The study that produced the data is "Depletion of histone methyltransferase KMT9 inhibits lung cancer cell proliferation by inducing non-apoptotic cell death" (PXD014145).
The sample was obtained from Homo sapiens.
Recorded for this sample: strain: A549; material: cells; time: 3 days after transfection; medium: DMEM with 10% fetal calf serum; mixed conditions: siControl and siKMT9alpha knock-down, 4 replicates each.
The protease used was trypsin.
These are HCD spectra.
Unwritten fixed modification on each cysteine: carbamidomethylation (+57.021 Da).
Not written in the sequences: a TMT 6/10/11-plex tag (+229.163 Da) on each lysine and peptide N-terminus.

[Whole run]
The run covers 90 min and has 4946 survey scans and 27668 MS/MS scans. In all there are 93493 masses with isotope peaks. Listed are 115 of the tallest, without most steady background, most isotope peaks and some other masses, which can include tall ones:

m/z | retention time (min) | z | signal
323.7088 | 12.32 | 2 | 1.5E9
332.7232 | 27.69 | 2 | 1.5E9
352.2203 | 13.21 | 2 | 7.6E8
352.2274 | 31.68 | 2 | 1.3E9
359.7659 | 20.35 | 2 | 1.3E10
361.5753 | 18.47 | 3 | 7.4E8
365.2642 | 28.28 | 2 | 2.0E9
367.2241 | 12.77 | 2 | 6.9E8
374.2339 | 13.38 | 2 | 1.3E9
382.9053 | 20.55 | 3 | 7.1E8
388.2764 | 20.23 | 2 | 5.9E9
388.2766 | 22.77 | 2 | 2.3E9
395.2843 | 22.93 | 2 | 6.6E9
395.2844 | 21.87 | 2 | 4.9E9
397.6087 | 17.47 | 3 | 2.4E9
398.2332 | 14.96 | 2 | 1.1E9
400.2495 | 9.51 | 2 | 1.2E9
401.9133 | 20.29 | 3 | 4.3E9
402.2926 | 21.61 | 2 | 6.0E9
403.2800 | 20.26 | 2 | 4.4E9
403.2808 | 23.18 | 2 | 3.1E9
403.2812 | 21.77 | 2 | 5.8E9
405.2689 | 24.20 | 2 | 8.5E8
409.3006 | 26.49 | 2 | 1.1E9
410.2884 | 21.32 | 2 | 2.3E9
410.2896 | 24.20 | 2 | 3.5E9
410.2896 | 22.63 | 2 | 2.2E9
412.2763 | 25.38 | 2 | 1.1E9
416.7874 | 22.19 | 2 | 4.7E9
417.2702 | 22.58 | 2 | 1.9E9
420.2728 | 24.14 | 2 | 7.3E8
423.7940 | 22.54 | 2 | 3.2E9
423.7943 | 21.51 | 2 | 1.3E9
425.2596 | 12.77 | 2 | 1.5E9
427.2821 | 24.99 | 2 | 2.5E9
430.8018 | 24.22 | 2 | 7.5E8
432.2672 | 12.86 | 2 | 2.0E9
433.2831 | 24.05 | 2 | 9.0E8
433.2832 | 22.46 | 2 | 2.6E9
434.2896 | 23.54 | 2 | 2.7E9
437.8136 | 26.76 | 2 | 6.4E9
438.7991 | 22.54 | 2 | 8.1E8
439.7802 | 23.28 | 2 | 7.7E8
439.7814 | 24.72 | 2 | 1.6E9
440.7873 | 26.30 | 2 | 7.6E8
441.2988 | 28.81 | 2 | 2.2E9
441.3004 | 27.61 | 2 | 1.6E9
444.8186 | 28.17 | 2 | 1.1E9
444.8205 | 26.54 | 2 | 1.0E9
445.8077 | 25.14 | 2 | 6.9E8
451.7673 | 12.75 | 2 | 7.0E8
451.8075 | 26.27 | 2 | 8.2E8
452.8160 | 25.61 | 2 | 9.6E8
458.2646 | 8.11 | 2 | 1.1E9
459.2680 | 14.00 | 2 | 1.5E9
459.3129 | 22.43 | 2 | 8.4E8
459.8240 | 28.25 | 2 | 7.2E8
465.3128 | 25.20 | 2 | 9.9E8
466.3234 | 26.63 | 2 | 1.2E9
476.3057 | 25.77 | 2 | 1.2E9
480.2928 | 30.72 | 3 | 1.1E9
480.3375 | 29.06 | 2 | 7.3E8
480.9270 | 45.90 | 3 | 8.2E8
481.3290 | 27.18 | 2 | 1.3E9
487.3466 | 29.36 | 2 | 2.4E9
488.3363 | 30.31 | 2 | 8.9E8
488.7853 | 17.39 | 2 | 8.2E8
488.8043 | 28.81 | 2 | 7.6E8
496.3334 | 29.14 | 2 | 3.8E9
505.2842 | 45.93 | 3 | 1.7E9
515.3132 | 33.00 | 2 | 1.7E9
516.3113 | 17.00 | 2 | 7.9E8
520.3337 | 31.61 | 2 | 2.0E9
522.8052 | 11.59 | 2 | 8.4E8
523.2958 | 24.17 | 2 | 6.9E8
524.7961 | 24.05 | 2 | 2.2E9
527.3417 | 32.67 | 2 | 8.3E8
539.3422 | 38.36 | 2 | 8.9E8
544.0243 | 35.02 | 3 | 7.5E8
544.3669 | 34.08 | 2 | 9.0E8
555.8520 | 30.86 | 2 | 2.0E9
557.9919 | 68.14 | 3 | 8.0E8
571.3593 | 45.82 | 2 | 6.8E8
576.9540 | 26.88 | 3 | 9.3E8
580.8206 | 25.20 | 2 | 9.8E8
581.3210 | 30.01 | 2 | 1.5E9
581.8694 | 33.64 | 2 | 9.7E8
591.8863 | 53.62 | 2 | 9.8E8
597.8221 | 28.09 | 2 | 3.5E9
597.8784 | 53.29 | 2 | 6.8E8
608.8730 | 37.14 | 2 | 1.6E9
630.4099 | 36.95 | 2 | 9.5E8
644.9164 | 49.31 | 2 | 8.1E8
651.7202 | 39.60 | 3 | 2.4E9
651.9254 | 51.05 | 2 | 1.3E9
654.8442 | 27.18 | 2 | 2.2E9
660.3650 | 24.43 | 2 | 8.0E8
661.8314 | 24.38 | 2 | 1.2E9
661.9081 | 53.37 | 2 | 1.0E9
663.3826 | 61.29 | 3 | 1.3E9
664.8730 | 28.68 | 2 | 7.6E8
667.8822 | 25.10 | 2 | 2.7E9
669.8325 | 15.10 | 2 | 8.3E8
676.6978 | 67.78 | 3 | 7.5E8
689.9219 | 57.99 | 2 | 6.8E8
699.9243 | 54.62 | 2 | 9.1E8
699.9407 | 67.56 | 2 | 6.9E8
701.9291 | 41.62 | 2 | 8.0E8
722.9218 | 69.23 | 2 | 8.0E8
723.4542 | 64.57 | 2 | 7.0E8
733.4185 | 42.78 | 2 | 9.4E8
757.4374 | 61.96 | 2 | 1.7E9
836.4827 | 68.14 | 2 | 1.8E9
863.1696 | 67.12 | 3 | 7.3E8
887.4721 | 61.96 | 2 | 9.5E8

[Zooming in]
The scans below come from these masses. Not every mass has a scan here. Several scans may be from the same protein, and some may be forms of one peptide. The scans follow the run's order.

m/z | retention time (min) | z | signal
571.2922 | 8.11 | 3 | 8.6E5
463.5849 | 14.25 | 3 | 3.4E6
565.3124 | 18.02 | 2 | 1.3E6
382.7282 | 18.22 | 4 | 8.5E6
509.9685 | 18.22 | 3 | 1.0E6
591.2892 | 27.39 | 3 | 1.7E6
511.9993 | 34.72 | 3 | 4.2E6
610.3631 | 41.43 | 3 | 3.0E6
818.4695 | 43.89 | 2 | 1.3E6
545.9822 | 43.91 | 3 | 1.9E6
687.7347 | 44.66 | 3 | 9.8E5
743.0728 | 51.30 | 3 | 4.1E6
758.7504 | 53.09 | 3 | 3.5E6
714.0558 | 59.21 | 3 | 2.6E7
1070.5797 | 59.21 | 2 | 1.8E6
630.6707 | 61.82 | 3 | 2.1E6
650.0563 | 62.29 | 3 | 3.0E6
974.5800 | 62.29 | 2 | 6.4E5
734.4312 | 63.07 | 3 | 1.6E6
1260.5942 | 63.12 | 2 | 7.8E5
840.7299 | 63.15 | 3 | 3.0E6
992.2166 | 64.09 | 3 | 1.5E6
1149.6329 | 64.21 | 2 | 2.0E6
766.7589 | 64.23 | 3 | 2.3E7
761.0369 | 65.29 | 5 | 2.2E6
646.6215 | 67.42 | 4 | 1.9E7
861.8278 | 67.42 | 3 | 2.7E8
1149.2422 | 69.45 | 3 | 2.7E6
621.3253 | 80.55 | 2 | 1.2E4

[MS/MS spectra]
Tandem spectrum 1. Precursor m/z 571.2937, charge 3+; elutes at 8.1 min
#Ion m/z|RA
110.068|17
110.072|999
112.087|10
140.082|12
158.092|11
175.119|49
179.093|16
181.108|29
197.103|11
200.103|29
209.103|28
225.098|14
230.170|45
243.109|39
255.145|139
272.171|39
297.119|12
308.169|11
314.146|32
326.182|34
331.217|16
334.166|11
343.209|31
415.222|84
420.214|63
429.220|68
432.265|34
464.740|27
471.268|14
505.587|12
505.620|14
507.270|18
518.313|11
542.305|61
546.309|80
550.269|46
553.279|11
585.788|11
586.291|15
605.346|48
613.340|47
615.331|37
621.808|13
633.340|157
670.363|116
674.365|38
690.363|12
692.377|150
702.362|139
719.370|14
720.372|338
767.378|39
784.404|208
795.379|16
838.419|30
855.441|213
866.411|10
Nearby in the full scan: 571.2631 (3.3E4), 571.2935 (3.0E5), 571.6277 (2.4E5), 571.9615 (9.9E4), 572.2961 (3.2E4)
Candidate: TTNSSHANGAAQAPR
Confidence: 99%
Lower-ranked matches: nothing close
Protein: E3 ubiquitin-protein ligase UBR5 (UBR5, O95071)
What each peak is: immonium H at 110.072; b(5) at 720.372; y(9) at 855.441; y(8) at 784.404; b(4) at 633.340; a(5) at 692.377; b(5)-H2O at 702.362; y(2)-NH3 at 255.145; y(7) at 670.363; b(3) at 546.309; b(6)++ at 429.220; b(6)-H2O++ at 420.214; y(5) at 542.305; y(1) at 175.119; a(4) at 605.346; y(6) at 613.340; b(9)++ at 550.269; tag ion at 230.170; y(2) at 272.171; internal-ANG at 243.109; y(8)-NH3 at 767.378; b(4)-H2O at 615.331; b(2) at 432.265; y(3)-NH3 at 326.182; internal-ANGA at 314.146; y(3) at 343.209; y(9)-NH3 at 838.419; internal-AQ at 200.103; internal-HA-CO at 181.108; internal-HA at 209.103; b(7)++ at 464.740; b(1) at 331.217; b(10)++ isotope at 586.291; y(4) at 471.268; internal-SH at 225.098; b(10)++ at 585.788; internal-SH-CO at 197.103; a(3) at 518.313; y(1)-NH3 at 158.092; immonium R-NH3 at 112.087

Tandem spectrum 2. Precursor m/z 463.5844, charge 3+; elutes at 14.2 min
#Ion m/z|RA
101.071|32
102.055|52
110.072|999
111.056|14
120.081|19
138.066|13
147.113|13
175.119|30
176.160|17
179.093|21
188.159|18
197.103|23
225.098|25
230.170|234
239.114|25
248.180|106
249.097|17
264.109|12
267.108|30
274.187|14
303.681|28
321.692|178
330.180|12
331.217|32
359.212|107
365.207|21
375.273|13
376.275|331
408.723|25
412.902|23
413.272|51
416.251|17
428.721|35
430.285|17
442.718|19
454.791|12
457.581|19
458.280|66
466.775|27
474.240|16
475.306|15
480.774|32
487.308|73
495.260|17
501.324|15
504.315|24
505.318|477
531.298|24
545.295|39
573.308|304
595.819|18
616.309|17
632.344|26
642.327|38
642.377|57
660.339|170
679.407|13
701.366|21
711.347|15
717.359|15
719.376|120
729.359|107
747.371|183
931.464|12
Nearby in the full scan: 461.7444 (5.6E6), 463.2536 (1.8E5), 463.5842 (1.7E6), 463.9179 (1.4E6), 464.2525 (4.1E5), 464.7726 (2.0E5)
Candidate: EVDSSHEK
Confidence: 99%
Lower-ranked matches: nothing close
Protein: Biorientation of chromosomes in cell division protein 1-like 1 (BOD1L1, Q8NFC6)
What each peak is: immonium H at 110.072; y(2) at 505.318; y(1) at 376.275; b(3) at 573.308; tag ion at 230.170; b(5) at 747.371; y(3)++ at 321.692; b(4) at 660.339; a(5) at 719.376; b(1) at 359.212; b(5)-H2O at 729.359; y(2)-H2O at 487.308; b(2) at 458.280; y(3) at 642.377; immonium E at 102.055; b(4)-H2O at 642.327; a(1) at 331.217; internal-HE at 267.108; a(4) at 632.344; internal-HE-CO at 239.114; internal-SH at 225.098; y(5)++ at 408.723; internal-SH-CO at 197.103; y(4)++ at 365.207; parent-H2O+++ at 457.581; b(6)++ at 442.718; internal-HE-H2O at 249.097; a(2) at 430.285; y(6) at 931.464

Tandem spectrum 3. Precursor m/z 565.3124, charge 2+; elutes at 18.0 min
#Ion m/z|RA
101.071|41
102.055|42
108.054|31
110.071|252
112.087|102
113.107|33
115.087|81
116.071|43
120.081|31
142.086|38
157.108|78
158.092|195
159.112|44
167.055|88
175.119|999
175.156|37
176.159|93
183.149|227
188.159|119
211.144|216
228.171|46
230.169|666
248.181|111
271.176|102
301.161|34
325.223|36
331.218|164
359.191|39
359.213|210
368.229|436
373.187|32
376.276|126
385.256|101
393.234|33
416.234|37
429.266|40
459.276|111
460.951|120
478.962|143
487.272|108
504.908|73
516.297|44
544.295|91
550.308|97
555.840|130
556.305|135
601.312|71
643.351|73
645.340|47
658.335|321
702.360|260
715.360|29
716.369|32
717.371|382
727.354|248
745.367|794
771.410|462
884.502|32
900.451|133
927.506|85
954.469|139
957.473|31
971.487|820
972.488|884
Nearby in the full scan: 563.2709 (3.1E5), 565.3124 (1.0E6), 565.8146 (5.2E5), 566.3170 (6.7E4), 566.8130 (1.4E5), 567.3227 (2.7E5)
Candidate: EGAGGGSPLR
Confidence: 99%
Lower-ranked matches: nothing close
Protein: Nck-associated protein 5-like (NCKAP5L, Q9HCH0)
What each peak is: y(1) at 175.119; b(7) at 745.367; tag ion at 230.169; y(9) at 771.410; y(3)-NH3 at 368.229; a(7) at 717.371; b(6) at 658.335; b(7)-H2O at 727.354; internal-PL-CO at 183.149; internal-PL at 211.144; b(1) at 359.213; y(1)-NH3 at 158.092; a(1) at 331.218; parent-H2O++ at 556.305; a(3) at 459.276; b(3) at 487.272; immonium R-NH3 at 112.087; y(2)-NH3 at 271.176; y(3) at 385.256; b(4) at 544.295; y(1)-H2O at 157.108; y(7) at 643.351; b(5) at 601.312; a(4) at 516.297; immonium E at 102.055; b(2) at 416.234

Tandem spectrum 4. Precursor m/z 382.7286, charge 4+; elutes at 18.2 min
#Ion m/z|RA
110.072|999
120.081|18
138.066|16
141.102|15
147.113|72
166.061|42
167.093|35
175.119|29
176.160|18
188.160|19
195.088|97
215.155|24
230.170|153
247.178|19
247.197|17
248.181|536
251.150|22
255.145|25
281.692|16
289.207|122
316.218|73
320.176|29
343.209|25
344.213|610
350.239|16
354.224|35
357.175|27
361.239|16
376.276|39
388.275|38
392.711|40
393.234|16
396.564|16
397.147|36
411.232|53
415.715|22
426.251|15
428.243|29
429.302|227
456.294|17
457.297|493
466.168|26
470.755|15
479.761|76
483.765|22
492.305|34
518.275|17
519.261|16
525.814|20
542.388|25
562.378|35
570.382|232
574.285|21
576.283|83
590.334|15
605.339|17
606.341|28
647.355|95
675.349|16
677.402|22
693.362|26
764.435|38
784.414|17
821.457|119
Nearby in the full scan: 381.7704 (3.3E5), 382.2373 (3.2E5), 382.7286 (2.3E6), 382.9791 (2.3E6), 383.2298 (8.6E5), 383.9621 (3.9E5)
Candidate: NIIHGSDSVK
Confidence: 99%
Lower-ranked matches: nothing close
Protein: Nucleoside diphosphate kinase B (NME2, P22392) (or a close relative)
What each peak is: immonium H at 110.072; b(1) at 344.213; b(2) at 457.297; b(3) at 570.382; a(2) at 429.302; tag ion at 230.170; y(6) at 821.457; internal-HG at 195.088; y(7)++ at 479.761; a(1) at 316.218; y(6)++ at 411.232; y(1) at 376.276; y(5) at 764.435; internal-HGSD at 397.147; y(3) at 562.378; b(4)++ at 354.224; internal-HG-CO at 167.093; y(7)+++ at 320.176; a(3) at 542.388; b(7)++ at 483.765; y(4) at 677.402; internal-IH at 251.150; b(8)-H2O++ at 518.275; y(3)++ at 281.692; y(7)-H2O++ at 470.755; b(6)++ at 426.251

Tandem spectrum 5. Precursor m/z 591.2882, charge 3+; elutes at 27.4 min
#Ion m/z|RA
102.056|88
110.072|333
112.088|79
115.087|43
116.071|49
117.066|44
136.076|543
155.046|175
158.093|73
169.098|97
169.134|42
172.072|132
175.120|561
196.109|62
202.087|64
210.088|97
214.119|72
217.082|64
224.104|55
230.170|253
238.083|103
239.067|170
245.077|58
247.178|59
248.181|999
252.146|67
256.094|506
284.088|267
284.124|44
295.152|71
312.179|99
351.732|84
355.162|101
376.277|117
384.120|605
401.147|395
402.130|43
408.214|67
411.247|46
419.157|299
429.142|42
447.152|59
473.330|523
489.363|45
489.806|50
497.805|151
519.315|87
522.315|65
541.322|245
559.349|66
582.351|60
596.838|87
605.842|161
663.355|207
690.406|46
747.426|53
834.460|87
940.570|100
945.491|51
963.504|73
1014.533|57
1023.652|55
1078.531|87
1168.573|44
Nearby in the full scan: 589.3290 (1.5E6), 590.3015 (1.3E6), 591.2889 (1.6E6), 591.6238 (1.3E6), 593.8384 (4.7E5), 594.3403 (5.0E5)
Candidate: not identified

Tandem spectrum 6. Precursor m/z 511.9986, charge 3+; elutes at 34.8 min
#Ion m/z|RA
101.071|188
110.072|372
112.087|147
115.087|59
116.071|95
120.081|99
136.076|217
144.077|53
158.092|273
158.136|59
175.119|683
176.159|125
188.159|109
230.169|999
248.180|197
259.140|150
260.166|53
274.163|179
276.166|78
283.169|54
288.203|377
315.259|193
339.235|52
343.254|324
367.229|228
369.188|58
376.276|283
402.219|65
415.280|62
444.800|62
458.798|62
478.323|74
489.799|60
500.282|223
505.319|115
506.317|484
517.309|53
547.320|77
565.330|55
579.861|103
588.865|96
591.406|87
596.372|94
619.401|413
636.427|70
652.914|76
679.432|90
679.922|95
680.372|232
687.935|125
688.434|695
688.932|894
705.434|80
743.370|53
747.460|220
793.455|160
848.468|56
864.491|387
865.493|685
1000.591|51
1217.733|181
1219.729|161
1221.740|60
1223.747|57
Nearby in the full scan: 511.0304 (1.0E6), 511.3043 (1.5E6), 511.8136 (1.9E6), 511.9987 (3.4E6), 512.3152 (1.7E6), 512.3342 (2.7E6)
Candidate: LKESLEK
Confidence: 90%
Lower-ranked matches: nothing close
Protein: Dystonin (DST, Q03001)
What each peak is: tag ion at 230.169; b(1) at 343.254; y(1) at 376.276; a(1) at 315.259; y(2) at 505.319; b(6)++ at 579.861; y(6)++ at 596.372; y(4) at 705.434; b(3)++ at 415.280; b(4)++ at 458.798

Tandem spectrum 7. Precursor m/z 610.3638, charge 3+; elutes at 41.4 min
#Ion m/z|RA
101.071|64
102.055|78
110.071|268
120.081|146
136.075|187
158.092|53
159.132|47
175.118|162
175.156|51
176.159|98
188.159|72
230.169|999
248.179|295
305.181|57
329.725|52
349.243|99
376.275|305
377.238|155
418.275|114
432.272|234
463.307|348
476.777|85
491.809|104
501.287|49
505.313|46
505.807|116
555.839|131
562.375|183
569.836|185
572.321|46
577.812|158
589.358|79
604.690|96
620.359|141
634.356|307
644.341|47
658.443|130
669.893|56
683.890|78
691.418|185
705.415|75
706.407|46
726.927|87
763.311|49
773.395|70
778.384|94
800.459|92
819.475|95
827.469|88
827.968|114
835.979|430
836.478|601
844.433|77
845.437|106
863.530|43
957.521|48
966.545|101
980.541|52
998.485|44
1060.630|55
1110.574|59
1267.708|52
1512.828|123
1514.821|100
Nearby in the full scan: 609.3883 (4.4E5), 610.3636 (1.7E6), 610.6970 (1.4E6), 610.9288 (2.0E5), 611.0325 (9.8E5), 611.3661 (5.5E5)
Candidate: FKEFQEVSK
Confidence: 99%
Lower-ranked matches: nothing close
Protein: Dystonin (DST, Q03001)
What each peak is: tag ion at 230.169; y(2) at 463.307; b(6)++ at 634.356; y(1) at 376.275; b(3)++ at 432.272; b(5)++ at 569.836; y(4) at 691.418; y(3) at 562.375; b(1) at 377.238; immonium F at 120.081; b(4)++ at 505.807; y(6) at 966.545; a(1) at 349.243; parent-NH3+++ at 604.690; y(5) at 819.475; y(8)++ at 726.927; immonium E at 102.055; b(7)++ at 683.890; immonium Q at 101.071; b(6) at 1267.708; b(3) at 863.530

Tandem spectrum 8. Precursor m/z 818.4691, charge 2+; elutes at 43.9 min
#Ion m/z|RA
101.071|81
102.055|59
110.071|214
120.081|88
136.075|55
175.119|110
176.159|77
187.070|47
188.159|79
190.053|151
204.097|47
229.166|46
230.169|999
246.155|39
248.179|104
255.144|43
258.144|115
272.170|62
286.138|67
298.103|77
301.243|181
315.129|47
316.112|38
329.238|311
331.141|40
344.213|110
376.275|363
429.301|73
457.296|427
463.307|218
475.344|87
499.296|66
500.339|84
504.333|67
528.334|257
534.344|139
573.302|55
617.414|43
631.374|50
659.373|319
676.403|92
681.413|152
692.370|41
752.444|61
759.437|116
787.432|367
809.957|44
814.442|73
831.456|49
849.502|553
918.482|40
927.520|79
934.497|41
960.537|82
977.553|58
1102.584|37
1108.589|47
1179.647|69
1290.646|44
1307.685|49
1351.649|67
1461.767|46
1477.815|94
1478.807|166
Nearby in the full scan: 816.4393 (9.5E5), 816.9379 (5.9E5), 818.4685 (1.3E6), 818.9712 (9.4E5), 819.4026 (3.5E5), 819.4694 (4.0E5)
Candidate: VQAMQPAFASK
Confidence: 99%
Lower-ranked matches: nothing close
Protein: E3 ubiquitin-protein ligase UBR5 (UBR5, O95071)
What each peak is: tag ion at 230.169; y(6) at 849.502; b(2) at 457.296; b(5) at 787.432; y(1) at 376.275; b(4) at 659.373; b(1) at 329.238; b(3) at 528.334; y(2) at 463.307; a(1) at 301.243; y(4) at 681.413; y(3) at 534.344; a(5) at 759.437; immonium F at 120.081; a(3) at 500.339; y(7)-NH3 at 960.537; immonium Q at 101.071; a(2) at 429.301; y(9) at 1179.647; y(5) at 752.444; y(7) at 977.553; a(4) at 631.374; y(10) at 1307.685; parent-NH3++ at 809.957; internal-QAM at 331.141; b(8) at 1102.584

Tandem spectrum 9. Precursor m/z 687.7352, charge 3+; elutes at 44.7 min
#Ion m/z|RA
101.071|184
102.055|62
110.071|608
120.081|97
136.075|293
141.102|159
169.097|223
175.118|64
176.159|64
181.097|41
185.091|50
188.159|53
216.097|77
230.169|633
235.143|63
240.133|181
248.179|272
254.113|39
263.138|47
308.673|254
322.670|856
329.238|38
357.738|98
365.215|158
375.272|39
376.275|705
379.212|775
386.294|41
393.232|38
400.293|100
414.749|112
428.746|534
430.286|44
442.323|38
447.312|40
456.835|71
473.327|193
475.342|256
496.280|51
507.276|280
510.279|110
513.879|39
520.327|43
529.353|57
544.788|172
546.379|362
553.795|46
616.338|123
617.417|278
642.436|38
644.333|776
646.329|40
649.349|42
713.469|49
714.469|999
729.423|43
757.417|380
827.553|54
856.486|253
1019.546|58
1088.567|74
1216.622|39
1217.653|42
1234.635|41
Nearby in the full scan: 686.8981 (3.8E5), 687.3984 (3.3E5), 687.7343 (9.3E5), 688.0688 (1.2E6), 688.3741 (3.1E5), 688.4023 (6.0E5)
Candidate: YNHLVYSQIPAAVK
Confidence: 99%
Lower-ranked matches: nothing close
Protein: E3 ubiquitin-protein ligase UBR5 (UBR5, O95071)
What each peak is: y(5) at 714.469; b(3)++ at 322.670; b(3) at 644.333; b(4)++ at 379.212; y(1) at 376.275; tag ion at 230.169; immonium H at 110.071; b(5)++ at 428.746; b(4) at 757.417; y(3) at 546.379; immonium Y at 136.075; b(2) at 507.276; y(4) at 617.417; y(2) at 475.342; b(5) at 856.486; internal-PA at 169.097; immonium Q at 101.071; internal-PAA at 240.133; b(7)-H2O++ at 544.788; internal-PA-CO at 141.102; a(3) at 616.338; b(6)++ at 510.279; y(5)++ at 357.738; internal-SQ at 216.097; b(7)-H2O at 1088.567; internal-VY-CO at 235.143; b(6) at 1019.546; y(3)-NH3 at 529.353; y(6) at 827.553; internal-VY at 263.138; b(7)++ at 553.795; a(4) at 729.423; b(8) at 1234.635; b(8)-H2O at 1216.622; b(1) at 393.232

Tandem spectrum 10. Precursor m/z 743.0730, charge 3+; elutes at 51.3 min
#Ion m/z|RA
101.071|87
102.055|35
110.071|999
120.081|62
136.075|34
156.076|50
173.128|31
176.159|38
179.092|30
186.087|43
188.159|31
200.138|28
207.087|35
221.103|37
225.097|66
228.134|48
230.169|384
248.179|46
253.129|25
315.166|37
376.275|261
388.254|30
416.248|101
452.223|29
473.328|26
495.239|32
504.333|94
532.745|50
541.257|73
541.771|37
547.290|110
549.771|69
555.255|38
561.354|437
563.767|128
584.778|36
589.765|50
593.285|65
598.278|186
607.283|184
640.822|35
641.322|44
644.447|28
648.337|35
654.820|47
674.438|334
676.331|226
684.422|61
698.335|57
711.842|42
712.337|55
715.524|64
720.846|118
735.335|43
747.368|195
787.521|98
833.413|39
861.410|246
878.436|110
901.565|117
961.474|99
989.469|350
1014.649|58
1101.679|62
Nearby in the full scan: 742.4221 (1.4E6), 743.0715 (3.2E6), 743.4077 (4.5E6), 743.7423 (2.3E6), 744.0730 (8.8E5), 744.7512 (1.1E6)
Candidate: WMEANQHSLNILGQK
Confidence: 99%
Lower-ranked matches: nothing close
Protein: RNA-binding protein 10 (RBM10, P98175)
What each peak is: immonium H at 110.071; y(3) at 561.354; tag ion at 230.169; b(6) at 989.469; y(4) at 674.438; y(1) at 376.275; b(5) at 861.410; b(3) at 676.331; b(4) at 747.368; b(8)-H2O++ at 598.278; b(8)++ at 607.283; b(7)++ at 563.767; b(10)++ at 720.846; y(6) at 901.565; b(2) at 547.290; b(1) at 416.248; a(6) at 961.474; y(5) at 787.521; y(2) at 504.333; immonium Q at 101.071; internal-HS at 225.097; y(8) at 1101.679; y(7) at 1014.649; b(10)-NH3++ at 712.337; internal-LN at 228.134; b(9)-H2O++ at 654.820; internal-AN at 186.087; b(10)-H2O++ at 711.842; a(5) at 833.413; b(7)-NH3++ at 555.255; internal-SLN at 315.166; a(3) at 648.337; immonium E at 102.055; internal-HS-H2O at 207.087; a(1) at 388.254; internal-HSLN at 452.223; internal-LN-CO at 200.138

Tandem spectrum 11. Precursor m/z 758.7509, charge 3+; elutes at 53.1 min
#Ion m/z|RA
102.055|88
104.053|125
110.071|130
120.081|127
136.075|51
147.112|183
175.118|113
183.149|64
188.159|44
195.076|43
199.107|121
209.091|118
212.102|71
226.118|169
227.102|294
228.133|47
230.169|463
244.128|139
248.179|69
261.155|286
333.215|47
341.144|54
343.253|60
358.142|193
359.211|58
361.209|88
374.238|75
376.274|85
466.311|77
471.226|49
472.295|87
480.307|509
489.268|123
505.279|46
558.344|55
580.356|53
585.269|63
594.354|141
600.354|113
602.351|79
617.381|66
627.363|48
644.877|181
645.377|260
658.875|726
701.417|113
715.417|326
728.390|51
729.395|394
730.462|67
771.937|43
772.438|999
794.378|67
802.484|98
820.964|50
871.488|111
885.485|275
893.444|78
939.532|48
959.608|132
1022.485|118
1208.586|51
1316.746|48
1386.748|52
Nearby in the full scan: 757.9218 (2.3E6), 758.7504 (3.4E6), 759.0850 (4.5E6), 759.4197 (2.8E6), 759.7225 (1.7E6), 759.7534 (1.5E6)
Candidate: no confident match

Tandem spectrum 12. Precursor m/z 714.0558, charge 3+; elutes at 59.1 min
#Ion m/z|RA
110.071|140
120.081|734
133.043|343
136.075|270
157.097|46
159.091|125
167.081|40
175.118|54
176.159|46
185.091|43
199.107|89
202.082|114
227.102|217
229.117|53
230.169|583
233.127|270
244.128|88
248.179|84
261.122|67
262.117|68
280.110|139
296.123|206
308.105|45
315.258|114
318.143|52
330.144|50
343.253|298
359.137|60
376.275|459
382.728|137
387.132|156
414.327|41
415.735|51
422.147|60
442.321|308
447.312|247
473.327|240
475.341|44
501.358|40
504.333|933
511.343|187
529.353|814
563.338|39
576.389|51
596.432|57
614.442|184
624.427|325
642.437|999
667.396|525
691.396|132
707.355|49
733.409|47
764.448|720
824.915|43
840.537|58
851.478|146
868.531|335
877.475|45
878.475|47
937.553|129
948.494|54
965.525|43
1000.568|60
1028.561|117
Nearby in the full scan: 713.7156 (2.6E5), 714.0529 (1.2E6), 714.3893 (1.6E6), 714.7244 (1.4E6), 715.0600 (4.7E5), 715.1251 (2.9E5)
Candidate: IVSLPECFNSPYGAK
Confidence: 99%
Lower-ranked matches: nothing close
Protein: Omega-amidase NIT2 (NIT2, Q9NQR4)
What each peak is: b(4) at 642.437; y(3) at 504.333; b(3) at 529.353; immonium F at 120.081; y(5) at 764.448; tag ion at 230.169; y(4) at 667.396; y(1) at 376.275; immonium C(cam) at 133.043; b(6) at 868.531; b(4)-H2O at 624.427; b(2) at 442.321; b(1) at 343.253; immonium Y at 136.075; internal-PY-CO at 233.127; y(2) at 447.312; internal-PE at 227.102; b(3)-H2O at 511.343; a(4) at 614.442; internal-PEC at 387.132; y(6) at 851.478; internal-CF-CO at 280.110; y(5)++ at 382.728; b(7) at 1028.561; a(1) at 315.258; internal-NS at 202.082; internal-PE-CO at 199.107; internal-FN at 262.117; internal-PY at 261.122; a(7) at 1000.568; internal-CFN at 422.147; a(6) at 840.537; y(7)-NH3 at 948.494; internal-PYG at 318.143; internal-SP-CO at 157.097; internal-CF at 308.105; internal-SP at 185.091; y(7) at 965.525; a(2) at 414.327; a(3) at 501.358; internal-SP-H2O at 167.081

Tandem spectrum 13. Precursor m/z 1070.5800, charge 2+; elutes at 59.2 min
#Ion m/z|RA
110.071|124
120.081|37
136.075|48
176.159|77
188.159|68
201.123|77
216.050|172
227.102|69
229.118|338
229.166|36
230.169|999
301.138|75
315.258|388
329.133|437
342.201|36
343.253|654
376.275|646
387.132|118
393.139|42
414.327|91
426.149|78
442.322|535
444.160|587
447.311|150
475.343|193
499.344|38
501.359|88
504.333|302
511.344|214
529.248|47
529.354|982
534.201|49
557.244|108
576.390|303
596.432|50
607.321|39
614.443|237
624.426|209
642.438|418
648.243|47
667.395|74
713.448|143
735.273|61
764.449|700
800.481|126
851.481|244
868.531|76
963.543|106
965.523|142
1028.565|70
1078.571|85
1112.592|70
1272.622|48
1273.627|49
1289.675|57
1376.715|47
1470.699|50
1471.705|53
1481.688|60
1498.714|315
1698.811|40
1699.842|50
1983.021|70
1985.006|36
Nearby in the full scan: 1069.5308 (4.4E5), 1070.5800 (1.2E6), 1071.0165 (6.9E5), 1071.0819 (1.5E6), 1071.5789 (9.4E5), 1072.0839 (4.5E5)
The same neutral mass as scan 12, at another charge and at about the same time. Recurring here: scan 12's b(7), y(1), y(2), y(3), y(4), y(5), y(6) and y(7).
Candidate: IVSLPECFNSPYGAK
Confidence: 99%
Lower-ranked matches: nothing close
Protein: Omega-amidase NIT2 (NIT2, Q9NQR4)
What each peak is: tag ion at 230.169; b(3) at 529.354; y(5) at 764.449; b(1) at 343.253; y(1) at 376.275; b(2) at 442.322; b(4) at 642.438; a(1) at 315.258; y(11) at 1498.714; y(3) at 504.333; y(6) at 851.481; a(4) at 614.443; b(3)-H2O at 511.344; b(4)-H2O at 624.426; y(2) at 447.311; y(7) at 965.523; internal-PEC at 387.132; a(2) at 414.327; a(3) at 501.359; internal-SL at 201.123; b(6) at 868.531; y(4) at 667.395; b(7) at 1028.565; y(8) at 1112.592; internal-PE at 227.102; internal-PECFNS at 735.273; y(11)-NH3 at 1481.688; b(9) at 1289.675; y(9) isotope at 1273.627; internal-PECF at 534.201; immonium Y at 136.075; y(9) at 1272.622; internal-PECFN at 648.243; b(10) at 1376.715; immonium F at 120.081

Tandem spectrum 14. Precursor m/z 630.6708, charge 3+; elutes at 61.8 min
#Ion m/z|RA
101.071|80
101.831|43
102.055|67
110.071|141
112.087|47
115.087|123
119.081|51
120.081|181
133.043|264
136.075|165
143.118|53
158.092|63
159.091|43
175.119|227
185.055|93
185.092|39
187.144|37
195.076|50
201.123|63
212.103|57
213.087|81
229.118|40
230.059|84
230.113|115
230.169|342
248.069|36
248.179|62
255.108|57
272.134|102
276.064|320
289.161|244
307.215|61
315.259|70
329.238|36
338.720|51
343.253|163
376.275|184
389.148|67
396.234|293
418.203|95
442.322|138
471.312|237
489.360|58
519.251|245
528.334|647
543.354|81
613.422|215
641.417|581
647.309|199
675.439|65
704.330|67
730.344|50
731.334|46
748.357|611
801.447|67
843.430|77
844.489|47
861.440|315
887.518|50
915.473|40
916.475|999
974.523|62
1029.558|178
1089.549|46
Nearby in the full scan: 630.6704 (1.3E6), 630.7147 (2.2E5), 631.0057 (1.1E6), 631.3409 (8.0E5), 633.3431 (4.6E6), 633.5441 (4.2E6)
Candidate: LQGICDLLTQTENR
Confidence: 99%
Lower-ranked matches: nothing close
Protein: Dystonin (DST, Q03001)
What each peak is: b(6) at 916.475; b(3) at 528.334; y(6) at 748.357; b(4) at 641.417; tag ion at 230.169; internal-CD at 276.064; y(7) at 861.440; immonium C(cam) at 133.043; y(4) at 519.251; y(2) at 289.161; b(2) at 471.312; y(1) at 175.119; a(4) at 613.422; y(5) at 647.309; b(7) at 1029.558; b(1) at 343.253; internal-TQ at 230.113; y(2)-NH3 at 272.134; y(3) at 418.203; immonium Q at 101.071; y(7)-H2O at 843.430; a(1) at 315.259; immonium E at 102.055; b(5) at 801.447; internal-ICD at 389.148; internal-DL-CO at 201.123; y(1)-NH3 at 158.092; y(8) at 974.523; internal-TQ-H2O at 212.103; y(6)-H2O at 730.344; immonium R-NH3 at 112.087; y(6)-NH3 at 731.334; y(9) at 1089.549; internal-DL at 229.118; internal-CD-CO at 248.069

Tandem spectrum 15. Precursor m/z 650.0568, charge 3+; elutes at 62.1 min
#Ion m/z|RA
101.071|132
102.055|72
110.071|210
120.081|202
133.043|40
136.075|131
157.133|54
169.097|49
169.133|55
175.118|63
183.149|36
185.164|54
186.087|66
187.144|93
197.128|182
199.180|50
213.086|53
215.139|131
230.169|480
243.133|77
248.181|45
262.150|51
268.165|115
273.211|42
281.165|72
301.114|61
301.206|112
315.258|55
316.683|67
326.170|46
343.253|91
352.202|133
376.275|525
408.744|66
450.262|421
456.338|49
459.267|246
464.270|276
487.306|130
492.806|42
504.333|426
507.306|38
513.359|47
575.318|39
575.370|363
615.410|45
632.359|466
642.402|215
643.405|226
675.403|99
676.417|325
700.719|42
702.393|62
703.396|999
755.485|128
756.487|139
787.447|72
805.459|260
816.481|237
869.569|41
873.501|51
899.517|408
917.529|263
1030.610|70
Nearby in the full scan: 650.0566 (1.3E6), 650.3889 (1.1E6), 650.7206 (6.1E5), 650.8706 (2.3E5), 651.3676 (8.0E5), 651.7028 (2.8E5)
Candidate: AYPAAITILETAQK
Confidence: 99%
Lower-ranked matches: nothing close
Protein: E3 ubiquitin-protein ligase UBR5 (UBR5, O95071)
What each peak is: b(5) at 703.396; y(1) at 376.275; tag ion at 230.169; b(4) at 632.359; y(2) at 504.333; b(7)-H2O at 899.517; y(3) at 575.370; y(4) at 676.417; b(2) at 464.270; b(7) at 917.529; y(5) at 805.459; b(6) at 816.481; internal-IT-H2O at 197.128; immonium Q at 101.071; internal-IT at 215.139; immonium Y at 136.075; y(2)-NH3 at 487.306; b(1) at 301.206; a(5) at 675.403; internal-IT-CO at 187.144; internal-LE at 243.133; y(5)-H2O at 787.447; immonium E at 102.055; b(8) at 1030.610; internal-PA at 169.097; a(1) at 273.211

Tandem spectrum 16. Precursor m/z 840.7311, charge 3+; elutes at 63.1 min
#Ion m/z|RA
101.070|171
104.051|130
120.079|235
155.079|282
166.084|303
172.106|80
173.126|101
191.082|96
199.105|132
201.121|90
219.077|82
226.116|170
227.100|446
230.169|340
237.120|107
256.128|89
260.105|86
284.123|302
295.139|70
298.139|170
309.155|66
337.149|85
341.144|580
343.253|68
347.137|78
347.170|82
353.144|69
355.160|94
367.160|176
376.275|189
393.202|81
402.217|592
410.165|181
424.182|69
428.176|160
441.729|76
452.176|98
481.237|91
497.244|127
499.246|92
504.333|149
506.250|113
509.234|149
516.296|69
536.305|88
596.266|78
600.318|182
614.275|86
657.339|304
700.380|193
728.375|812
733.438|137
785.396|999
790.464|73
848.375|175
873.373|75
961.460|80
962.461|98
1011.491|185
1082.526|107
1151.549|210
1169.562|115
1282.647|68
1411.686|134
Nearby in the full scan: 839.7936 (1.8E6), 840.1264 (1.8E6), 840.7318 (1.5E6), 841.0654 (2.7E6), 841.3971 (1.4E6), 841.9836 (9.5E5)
Candidate: GDPTGAGPEASLEPGADSVSMQAF
Confidence: 99%
Lower-ranked matches: nothing close
Protein: RNA-binding protein 10 (RBM10, P98175)
What each peak is: b(7) at 785.396; b(6) at 728.375; b(2) at 402.217; internal-PGAD at 341.144; tag ion at 230.169; b(5) at 657.339; y(1) at 166.084; internal-GPE at 284.123; immonium F at 120.079; b(11)-H2O at 1151.549; a(6) at 700.380; b(9) at 1011.491; b(4) at 600.318; immonium Q at 101.070; internal-AGP at 226.116; internal-PEA at 298.139; internal-PGADS at 428.176; b(13) at 1411.686; immonium M at 104.051; b(11) at 1169.562; b(10) at 1082.526; y(2) at 237.120; internal-AGPE at 355.160; internal-PTGAGP at 481.237; internal-PTG at 256.128; y(3)-H2O at 347.170; internal-SMQ at 347.137; b(12) at 1282.647

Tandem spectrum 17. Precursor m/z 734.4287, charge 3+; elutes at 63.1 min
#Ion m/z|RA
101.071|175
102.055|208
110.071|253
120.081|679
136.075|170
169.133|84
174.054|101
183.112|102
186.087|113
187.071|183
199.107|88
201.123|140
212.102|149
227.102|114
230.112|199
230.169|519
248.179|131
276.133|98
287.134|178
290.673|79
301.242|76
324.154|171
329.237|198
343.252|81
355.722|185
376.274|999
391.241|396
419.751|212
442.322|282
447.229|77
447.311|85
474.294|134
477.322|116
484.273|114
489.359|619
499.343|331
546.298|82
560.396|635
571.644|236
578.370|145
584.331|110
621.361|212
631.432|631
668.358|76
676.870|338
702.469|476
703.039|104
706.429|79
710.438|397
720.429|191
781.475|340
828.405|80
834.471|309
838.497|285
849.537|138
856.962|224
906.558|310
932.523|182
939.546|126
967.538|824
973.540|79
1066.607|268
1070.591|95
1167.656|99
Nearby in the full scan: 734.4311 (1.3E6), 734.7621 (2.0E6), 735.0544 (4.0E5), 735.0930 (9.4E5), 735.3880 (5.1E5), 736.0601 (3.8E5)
Candidate: VLGPNAGEVTQGFAAALK
Confidence: 99%
Lower-ranked matches: nothing close
Protein: Thioredoxin reductase 1, cytoplasmic (TXNRD1, Q16881)
What each peak is: y(1) at 376.274; b(8) at 967.538; immonium F at 120.081; y(3) at 560.396; y(4) at 631.432; y(2) at 489.359; tag ion at 230.169; y(5) at 702.469; b(5) at 710.438; b(6) at 781.475; b(3) at 499.343; y(7) at 906.558; b(7) at 838.497; b(2) at 442.322; b(9) at 1066.607; immonium E at 102.055; internal-TQ at 230.112; b(1) at 329.237; internal-GE at 187.071; internal-TQG at 287.134; immonium Q at 101.071; internal-PN at 212.102; internal-VT at 201.123; y(6) at 849.537; a(8) at 939.546; internal-NA at 186.087; internal-VT-H2O at 183.112; b(10) at 1167.656; internal-GFA at 276.133; a(1) at 301.242

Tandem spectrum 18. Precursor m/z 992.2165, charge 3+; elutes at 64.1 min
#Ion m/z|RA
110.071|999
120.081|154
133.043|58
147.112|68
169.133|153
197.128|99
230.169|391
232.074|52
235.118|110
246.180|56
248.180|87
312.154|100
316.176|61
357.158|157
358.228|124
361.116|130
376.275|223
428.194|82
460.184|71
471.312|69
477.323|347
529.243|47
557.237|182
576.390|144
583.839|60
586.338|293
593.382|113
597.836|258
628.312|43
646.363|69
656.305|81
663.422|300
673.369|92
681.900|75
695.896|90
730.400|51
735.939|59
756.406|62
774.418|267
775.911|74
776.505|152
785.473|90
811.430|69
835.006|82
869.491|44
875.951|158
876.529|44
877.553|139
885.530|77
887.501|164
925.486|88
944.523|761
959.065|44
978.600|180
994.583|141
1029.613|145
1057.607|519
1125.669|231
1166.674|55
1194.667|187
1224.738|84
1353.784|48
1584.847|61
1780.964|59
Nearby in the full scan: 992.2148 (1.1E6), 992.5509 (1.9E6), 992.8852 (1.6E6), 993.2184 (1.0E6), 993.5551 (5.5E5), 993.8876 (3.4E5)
Candidate: QLDSTIGIHPVCAEVFTTLSVTK
Confidence: 99%
Lower-ranked matches: nothing close
Protein: Thioredoxin reductase 1, cytoplasmic (TXNRD1, Q16881)
What each peak is: immonium H at 110.071; b(7) at 944.523; b(8) at 1057.607; tag ion at 230.169; y(2) at 477.323; y(4) at 663.422; b(3) at 586.338; b(5) at 774.418; b(9)++ at 597.836; y(8) at 1125.669; y(1) at 376.275; b(9) at 1194.667; internal-PVCAE at 557.237; y(7) at 978.600; b(6) at 887.501; b(14)++ at 875.951; internal-PVC at 357.158; immonium F at 120.081; internal-PV-CO at 169.133; y(5) at 776.505; a(8) at 1029.613; y(3) at 576.390; y(6) at 877.553; internal-CAE at 361.116; b(1) at 358.228; internal-HP at 235.118; internal-PV at 197.128; b(4) at 673.369; b(11)++ at 695.896; b(15)++ at 925.486; y(9) at 1224.738; internal-PVCA at 428.194; internal-PVCAEV at 656.305; b(12)++ at 775.911; internal-VCAE at 460.184; b(10)++ at 646.363; b(2) at 471.312; b(13)++ at 811.430; b(5)-H2O at 756.406; y(12) at 1584.847; y(14) at 1780.964; immonium C(cam) at 133.043; a(9) at 1166.674; internal-CA at 232.074; y(10) at 1353.784; b(6)-H2O at 869.491

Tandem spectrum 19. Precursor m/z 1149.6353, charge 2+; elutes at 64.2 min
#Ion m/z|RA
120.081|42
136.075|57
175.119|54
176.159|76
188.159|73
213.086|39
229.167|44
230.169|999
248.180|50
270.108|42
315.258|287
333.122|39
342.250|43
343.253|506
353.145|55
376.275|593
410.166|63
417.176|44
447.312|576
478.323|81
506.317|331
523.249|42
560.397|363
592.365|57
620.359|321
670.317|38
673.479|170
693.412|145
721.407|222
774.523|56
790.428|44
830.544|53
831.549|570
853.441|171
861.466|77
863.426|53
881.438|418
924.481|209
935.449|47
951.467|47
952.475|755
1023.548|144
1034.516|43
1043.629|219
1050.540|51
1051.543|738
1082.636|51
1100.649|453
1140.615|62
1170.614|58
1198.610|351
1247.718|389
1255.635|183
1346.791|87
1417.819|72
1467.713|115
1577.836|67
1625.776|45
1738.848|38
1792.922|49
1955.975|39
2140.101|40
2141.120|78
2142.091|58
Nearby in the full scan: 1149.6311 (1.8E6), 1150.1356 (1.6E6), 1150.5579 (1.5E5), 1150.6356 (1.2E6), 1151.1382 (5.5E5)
Candidate: LYNTCAVFGPDGTLLAK
Confidence: 99%
Lower-ranked matches: nothing close
Protein: Omega-amidase NIT2 (NIT2, Q9NQR4)
What each peak is: tag ion at 230.169; b(6) at 952.475; b(7) at 1051.543; y(1) at 376.275; y(2) at 447.312; y(6) at 831.549; b(1) at 343.253; y(9) at 1100.649; b(5) at 881.438; y(10) at 1247.718; y(3) at 560.397; b(8) at 1198.610; b(2) at 506.317; b(3) at 620.359; a(1) at 315.258; b(4) at 721.407; y(8) at 1043.629; a(6) at 924.481; b(9) at 1255.635; a(5) at 853.441; y(4) at 673.479; a(4) at 693.412; a(7) at 1023.548; b(11) at 1467.713; y(11) at 1346.791; a(2) at 478.323; y(12) at 1417.819; parent-H2O++ at 1140.615; a(8) at 1170.614; a(3) at 592.365; immonium Y at 136.075; y(5) at 774.523; b(5)-H2O at 863.426; y(9)-H2O at 1082.636; b(6)-NH3 at 935.449; b(13) at 1625.776; internal-FGPD at 417.176; b(7)-NH3 at 1034.516; immonium F at 120.081; internal-GPD at 270.108; internal-TCA at 333.122; internal-PD at 213.086

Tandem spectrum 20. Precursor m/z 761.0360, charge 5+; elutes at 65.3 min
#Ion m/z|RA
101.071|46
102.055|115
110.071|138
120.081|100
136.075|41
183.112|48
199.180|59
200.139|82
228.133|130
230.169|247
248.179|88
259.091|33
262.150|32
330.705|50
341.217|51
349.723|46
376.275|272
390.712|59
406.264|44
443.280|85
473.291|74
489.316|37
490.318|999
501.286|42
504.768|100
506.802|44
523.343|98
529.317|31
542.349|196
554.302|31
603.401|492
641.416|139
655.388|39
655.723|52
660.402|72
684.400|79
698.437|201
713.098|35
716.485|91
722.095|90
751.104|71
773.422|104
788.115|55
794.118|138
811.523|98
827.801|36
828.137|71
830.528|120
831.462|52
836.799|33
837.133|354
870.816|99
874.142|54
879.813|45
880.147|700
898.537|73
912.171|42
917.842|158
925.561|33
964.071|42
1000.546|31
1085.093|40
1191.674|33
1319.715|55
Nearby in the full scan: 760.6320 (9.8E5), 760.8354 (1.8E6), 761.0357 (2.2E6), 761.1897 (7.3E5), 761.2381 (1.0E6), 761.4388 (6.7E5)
Candidate: unknown

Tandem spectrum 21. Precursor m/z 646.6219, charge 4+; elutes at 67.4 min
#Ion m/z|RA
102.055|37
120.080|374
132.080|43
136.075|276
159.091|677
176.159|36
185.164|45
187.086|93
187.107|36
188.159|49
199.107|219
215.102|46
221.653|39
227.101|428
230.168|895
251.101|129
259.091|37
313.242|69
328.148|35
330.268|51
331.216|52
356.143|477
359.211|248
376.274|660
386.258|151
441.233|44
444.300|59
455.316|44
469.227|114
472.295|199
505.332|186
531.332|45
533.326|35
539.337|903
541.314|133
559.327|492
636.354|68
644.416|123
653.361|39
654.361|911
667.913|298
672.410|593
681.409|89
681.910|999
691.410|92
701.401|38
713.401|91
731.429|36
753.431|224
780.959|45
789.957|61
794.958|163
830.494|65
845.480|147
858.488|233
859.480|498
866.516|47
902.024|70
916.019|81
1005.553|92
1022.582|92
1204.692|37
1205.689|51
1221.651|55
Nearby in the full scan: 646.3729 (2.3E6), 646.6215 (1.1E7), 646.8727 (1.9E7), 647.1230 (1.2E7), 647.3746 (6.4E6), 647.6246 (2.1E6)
Candidate: EISLWFKPEELVDYK
Confidence: 99%
Lower-ranked matches: nothing close
Protein: Nucleoside diphosphate kinase B (NME2, P22392)
What each peak is: b(7)++ at 681.910; y(3) at 654.361; y(2) at 539.337; tag ion at 230.168; immonium W at 159.091; y(1) at 376.274; b(4) at 672.410; b(10)++ at 859.480; b(3) at 559.327; internal-PEE at 356.143; internal-PE at 227.101; immonium F at 120.080; immonium Y at 136.075; b(1) at 359.211; b(5) at 858.488; y(4) at 753.431; internal-PE-CO at 199.107; b(2) at 472.295; internal-FK at 505.332; b(9)++ at 794.958; b(3)-H2O at 541.314; a(4) at 644.416; internal-PEEL at 469.227; internal-WFK at 691.410; b(6) at 1005.553; internal-KPEE at 713.401; b(11)++ at 916.019; y(3)-H2O at 636.354; a(5) at 830.494; y(9)++ at 789.957; a(2) at 444.300; y(8) at 1221.651; a(1) at 331.216; y(5) at 866.516; internal-VD at 215.102; a(3) at 531.332; y(9)-H2O++ at 780.959; internal-KP at 455.316; immonium E at 102.055; internal-EE at 259.091; internal-FKPE at 731.429; internal-VD-CO at 187.107

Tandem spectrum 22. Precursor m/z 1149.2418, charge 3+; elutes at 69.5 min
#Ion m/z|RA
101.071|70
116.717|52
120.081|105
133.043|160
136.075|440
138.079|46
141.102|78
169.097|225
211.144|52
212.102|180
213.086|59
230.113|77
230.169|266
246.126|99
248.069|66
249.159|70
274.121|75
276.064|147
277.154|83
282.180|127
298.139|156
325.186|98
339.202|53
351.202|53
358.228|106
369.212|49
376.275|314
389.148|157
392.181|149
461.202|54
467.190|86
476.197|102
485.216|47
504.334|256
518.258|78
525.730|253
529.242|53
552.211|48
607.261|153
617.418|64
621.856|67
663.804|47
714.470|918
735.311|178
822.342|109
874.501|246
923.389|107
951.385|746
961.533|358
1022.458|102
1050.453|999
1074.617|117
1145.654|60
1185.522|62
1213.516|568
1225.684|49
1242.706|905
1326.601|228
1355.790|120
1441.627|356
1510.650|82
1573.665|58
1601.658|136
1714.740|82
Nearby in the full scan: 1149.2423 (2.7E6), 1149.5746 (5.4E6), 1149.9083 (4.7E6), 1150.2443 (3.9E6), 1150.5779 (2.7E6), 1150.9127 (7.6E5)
Candidate: QCGCSEVYLDCLQTFLPALSCPLQK
Confidence: 99%
Lower-ranked matches: nothing close
Protein: Exportin-T (XPOT, O43592)
What each peak is: b(7) at 1050.453; y(4) at 714.470; y(9) at 1242.706; b(6) at 951.385; b(8) at 1213.516; immonium Y at 136.075; y(6) at 961.533; b(10) at 1441.627; y(1) at 376.275; tag ion at 230.169; y(2) at 504.334; y(5) at 874.501; b(9) at 1326.601; internal-PA at 169.097; internal-QT-H2O at 212.102; b(4) at 735.311; immonium C(cam) at 133.043; internal-LDC at 389.148; internal-EVY at 392.181; internal-DC at 276.064; b(11) at 1601.658; internal-LPA at 282.180; y(10) at 1355.790; y(7) at 1074.617; b(5) at 822.342; a(6) at 923.389; b(1) at 358.228; immonium F at 120.081; a(7) at 1022.458; internal-CL-CO at 246.126; internal-YL at 277.154; b(12) at 1714.740; b(2) at 518.258; internal-PA-CO at 141.102; internal-QT at 230.113; internal-CL at 274.121; immonium Q at 101.071; internal-YL-CO at 249.159; y(9)++ at 621.856; internal-CS at 248.069; y(3) at 617.418; a(8) at 1185.522; y(8) at 1145.654; a(11) at 1573.665; internal-PLQ at 339.202; internal-PALSC at 529.242; internal-LP at 211.144; y(9)-NH3 at 1225.684; internal-PALS at 369.212; internal-YLDC at 552.211

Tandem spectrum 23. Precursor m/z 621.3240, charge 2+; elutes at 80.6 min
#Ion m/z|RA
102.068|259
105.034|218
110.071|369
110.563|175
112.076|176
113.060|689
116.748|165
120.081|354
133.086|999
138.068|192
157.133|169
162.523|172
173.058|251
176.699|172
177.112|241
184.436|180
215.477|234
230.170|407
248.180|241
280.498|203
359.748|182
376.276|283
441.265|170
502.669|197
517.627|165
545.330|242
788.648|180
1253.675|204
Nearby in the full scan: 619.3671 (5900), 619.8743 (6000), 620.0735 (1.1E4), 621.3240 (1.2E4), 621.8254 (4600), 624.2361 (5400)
Candidate: not identified

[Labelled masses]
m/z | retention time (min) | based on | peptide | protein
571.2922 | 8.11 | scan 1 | TTNSSHANGAAQAPR | UBR5
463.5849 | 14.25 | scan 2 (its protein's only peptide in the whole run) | EVDSSHEK | BOD1L1 (rests on one peptide)
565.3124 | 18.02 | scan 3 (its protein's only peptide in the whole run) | EGAGGGSPLR | NCKAP5L (rests on one peptide)
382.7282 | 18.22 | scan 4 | NIIHGSDSVK | NME2 (or a close relative)
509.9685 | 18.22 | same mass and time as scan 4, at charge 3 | NIIHGSDSVK | NME2 (or a close relative)
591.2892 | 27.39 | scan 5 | unknown | -
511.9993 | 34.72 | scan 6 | LKESLEK | DST
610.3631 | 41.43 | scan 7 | FKEFQEVSK | DST
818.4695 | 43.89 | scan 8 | VQAMQPAFASK | UBR5
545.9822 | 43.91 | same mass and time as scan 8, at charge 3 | VQAMQPAFASK | UBR5
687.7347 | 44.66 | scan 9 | YNHLVYSQIPAAVK | UBR5
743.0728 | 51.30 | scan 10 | WMEANQHSLNILGQK | RBM10
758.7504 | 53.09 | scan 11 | unknown | -
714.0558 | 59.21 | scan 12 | IVSLPECFNSPYGAK | NIT2
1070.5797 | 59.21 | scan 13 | IVSLPECFNSPYGAK | NIT2
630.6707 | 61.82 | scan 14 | LQGICDLLTQTENR | DST
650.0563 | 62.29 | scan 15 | AYPAAITILETAQK | UBR5
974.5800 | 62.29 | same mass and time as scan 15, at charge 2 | AYPAAITILETAQK | UBR5
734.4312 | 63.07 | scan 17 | VLGPNAGEVTQGFAAALK | TXNRD1
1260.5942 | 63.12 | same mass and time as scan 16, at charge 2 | GDPTGAGPEASLEPGADSVSMQAF | RBM10
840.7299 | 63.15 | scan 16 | GDPTGAGPEASLEPGADSVSMQAF | RBM10
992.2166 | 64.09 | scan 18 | QLDSTIGIHPVCAEVFTTLSVTK | TXNRD1
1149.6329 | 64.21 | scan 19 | LYNTCAVFGPDGTLLAK | NIT2
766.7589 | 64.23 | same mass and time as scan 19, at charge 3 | LYNTCAVFGPDGTLLAK | NIT2
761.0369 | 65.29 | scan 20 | unknown | -
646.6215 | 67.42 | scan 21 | EISLWFKPEELVDYK | NME2
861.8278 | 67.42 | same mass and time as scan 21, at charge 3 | EISLWFKPEELVDYK | NME2
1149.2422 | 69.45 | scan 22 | QCGCSEVYLDCLQTFLPALSCPLQK | XPOT
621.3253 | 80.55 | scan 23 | unknown | -

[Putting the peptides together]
- Scans 1, 8, 9 and 15: 4 peptides of E3 ubiquitin-protein ligase UBR5 (UBR5, O95071). These scans cover residues 1125-1138, 1698-1712, 1805-1818 and 2405-2415 of its 2799 residues.
- Scans 4 and 21: 2 peptides of Nucleoside diphosphate kinase B (NME2, P22392). These scans cover residues 115-124 and 129-143 of its 152 residues. 1 of the peptides could also come from a close relative.
- Scans 6, 7 and 14: 3 peptides of Dystonin (DST, Q03001). These scans cover residues 3649-3662, 4950-4956 and 5064-5072 of its 7570 residues.
- Scans 10 and 16: 2 peptides of RNA-binding protein 10 (RBM10, P98175). These scans cover residues 187-201 and 473-496 of its 930 residues.
- Scans 12, 13 and 19: 2 peptides of Omega-amidase NIT2 (NIT2, Q9NQR4). These scans cover residues 38-52 and 93-109 of its 276 residues.
- Scans 17 and 18: 2 peptides of Thioredoxin reductase 1, cytoplasmic (TXNRD1, Q16881). These scans cover residues 590-607 and 614-636 of its 649 residues.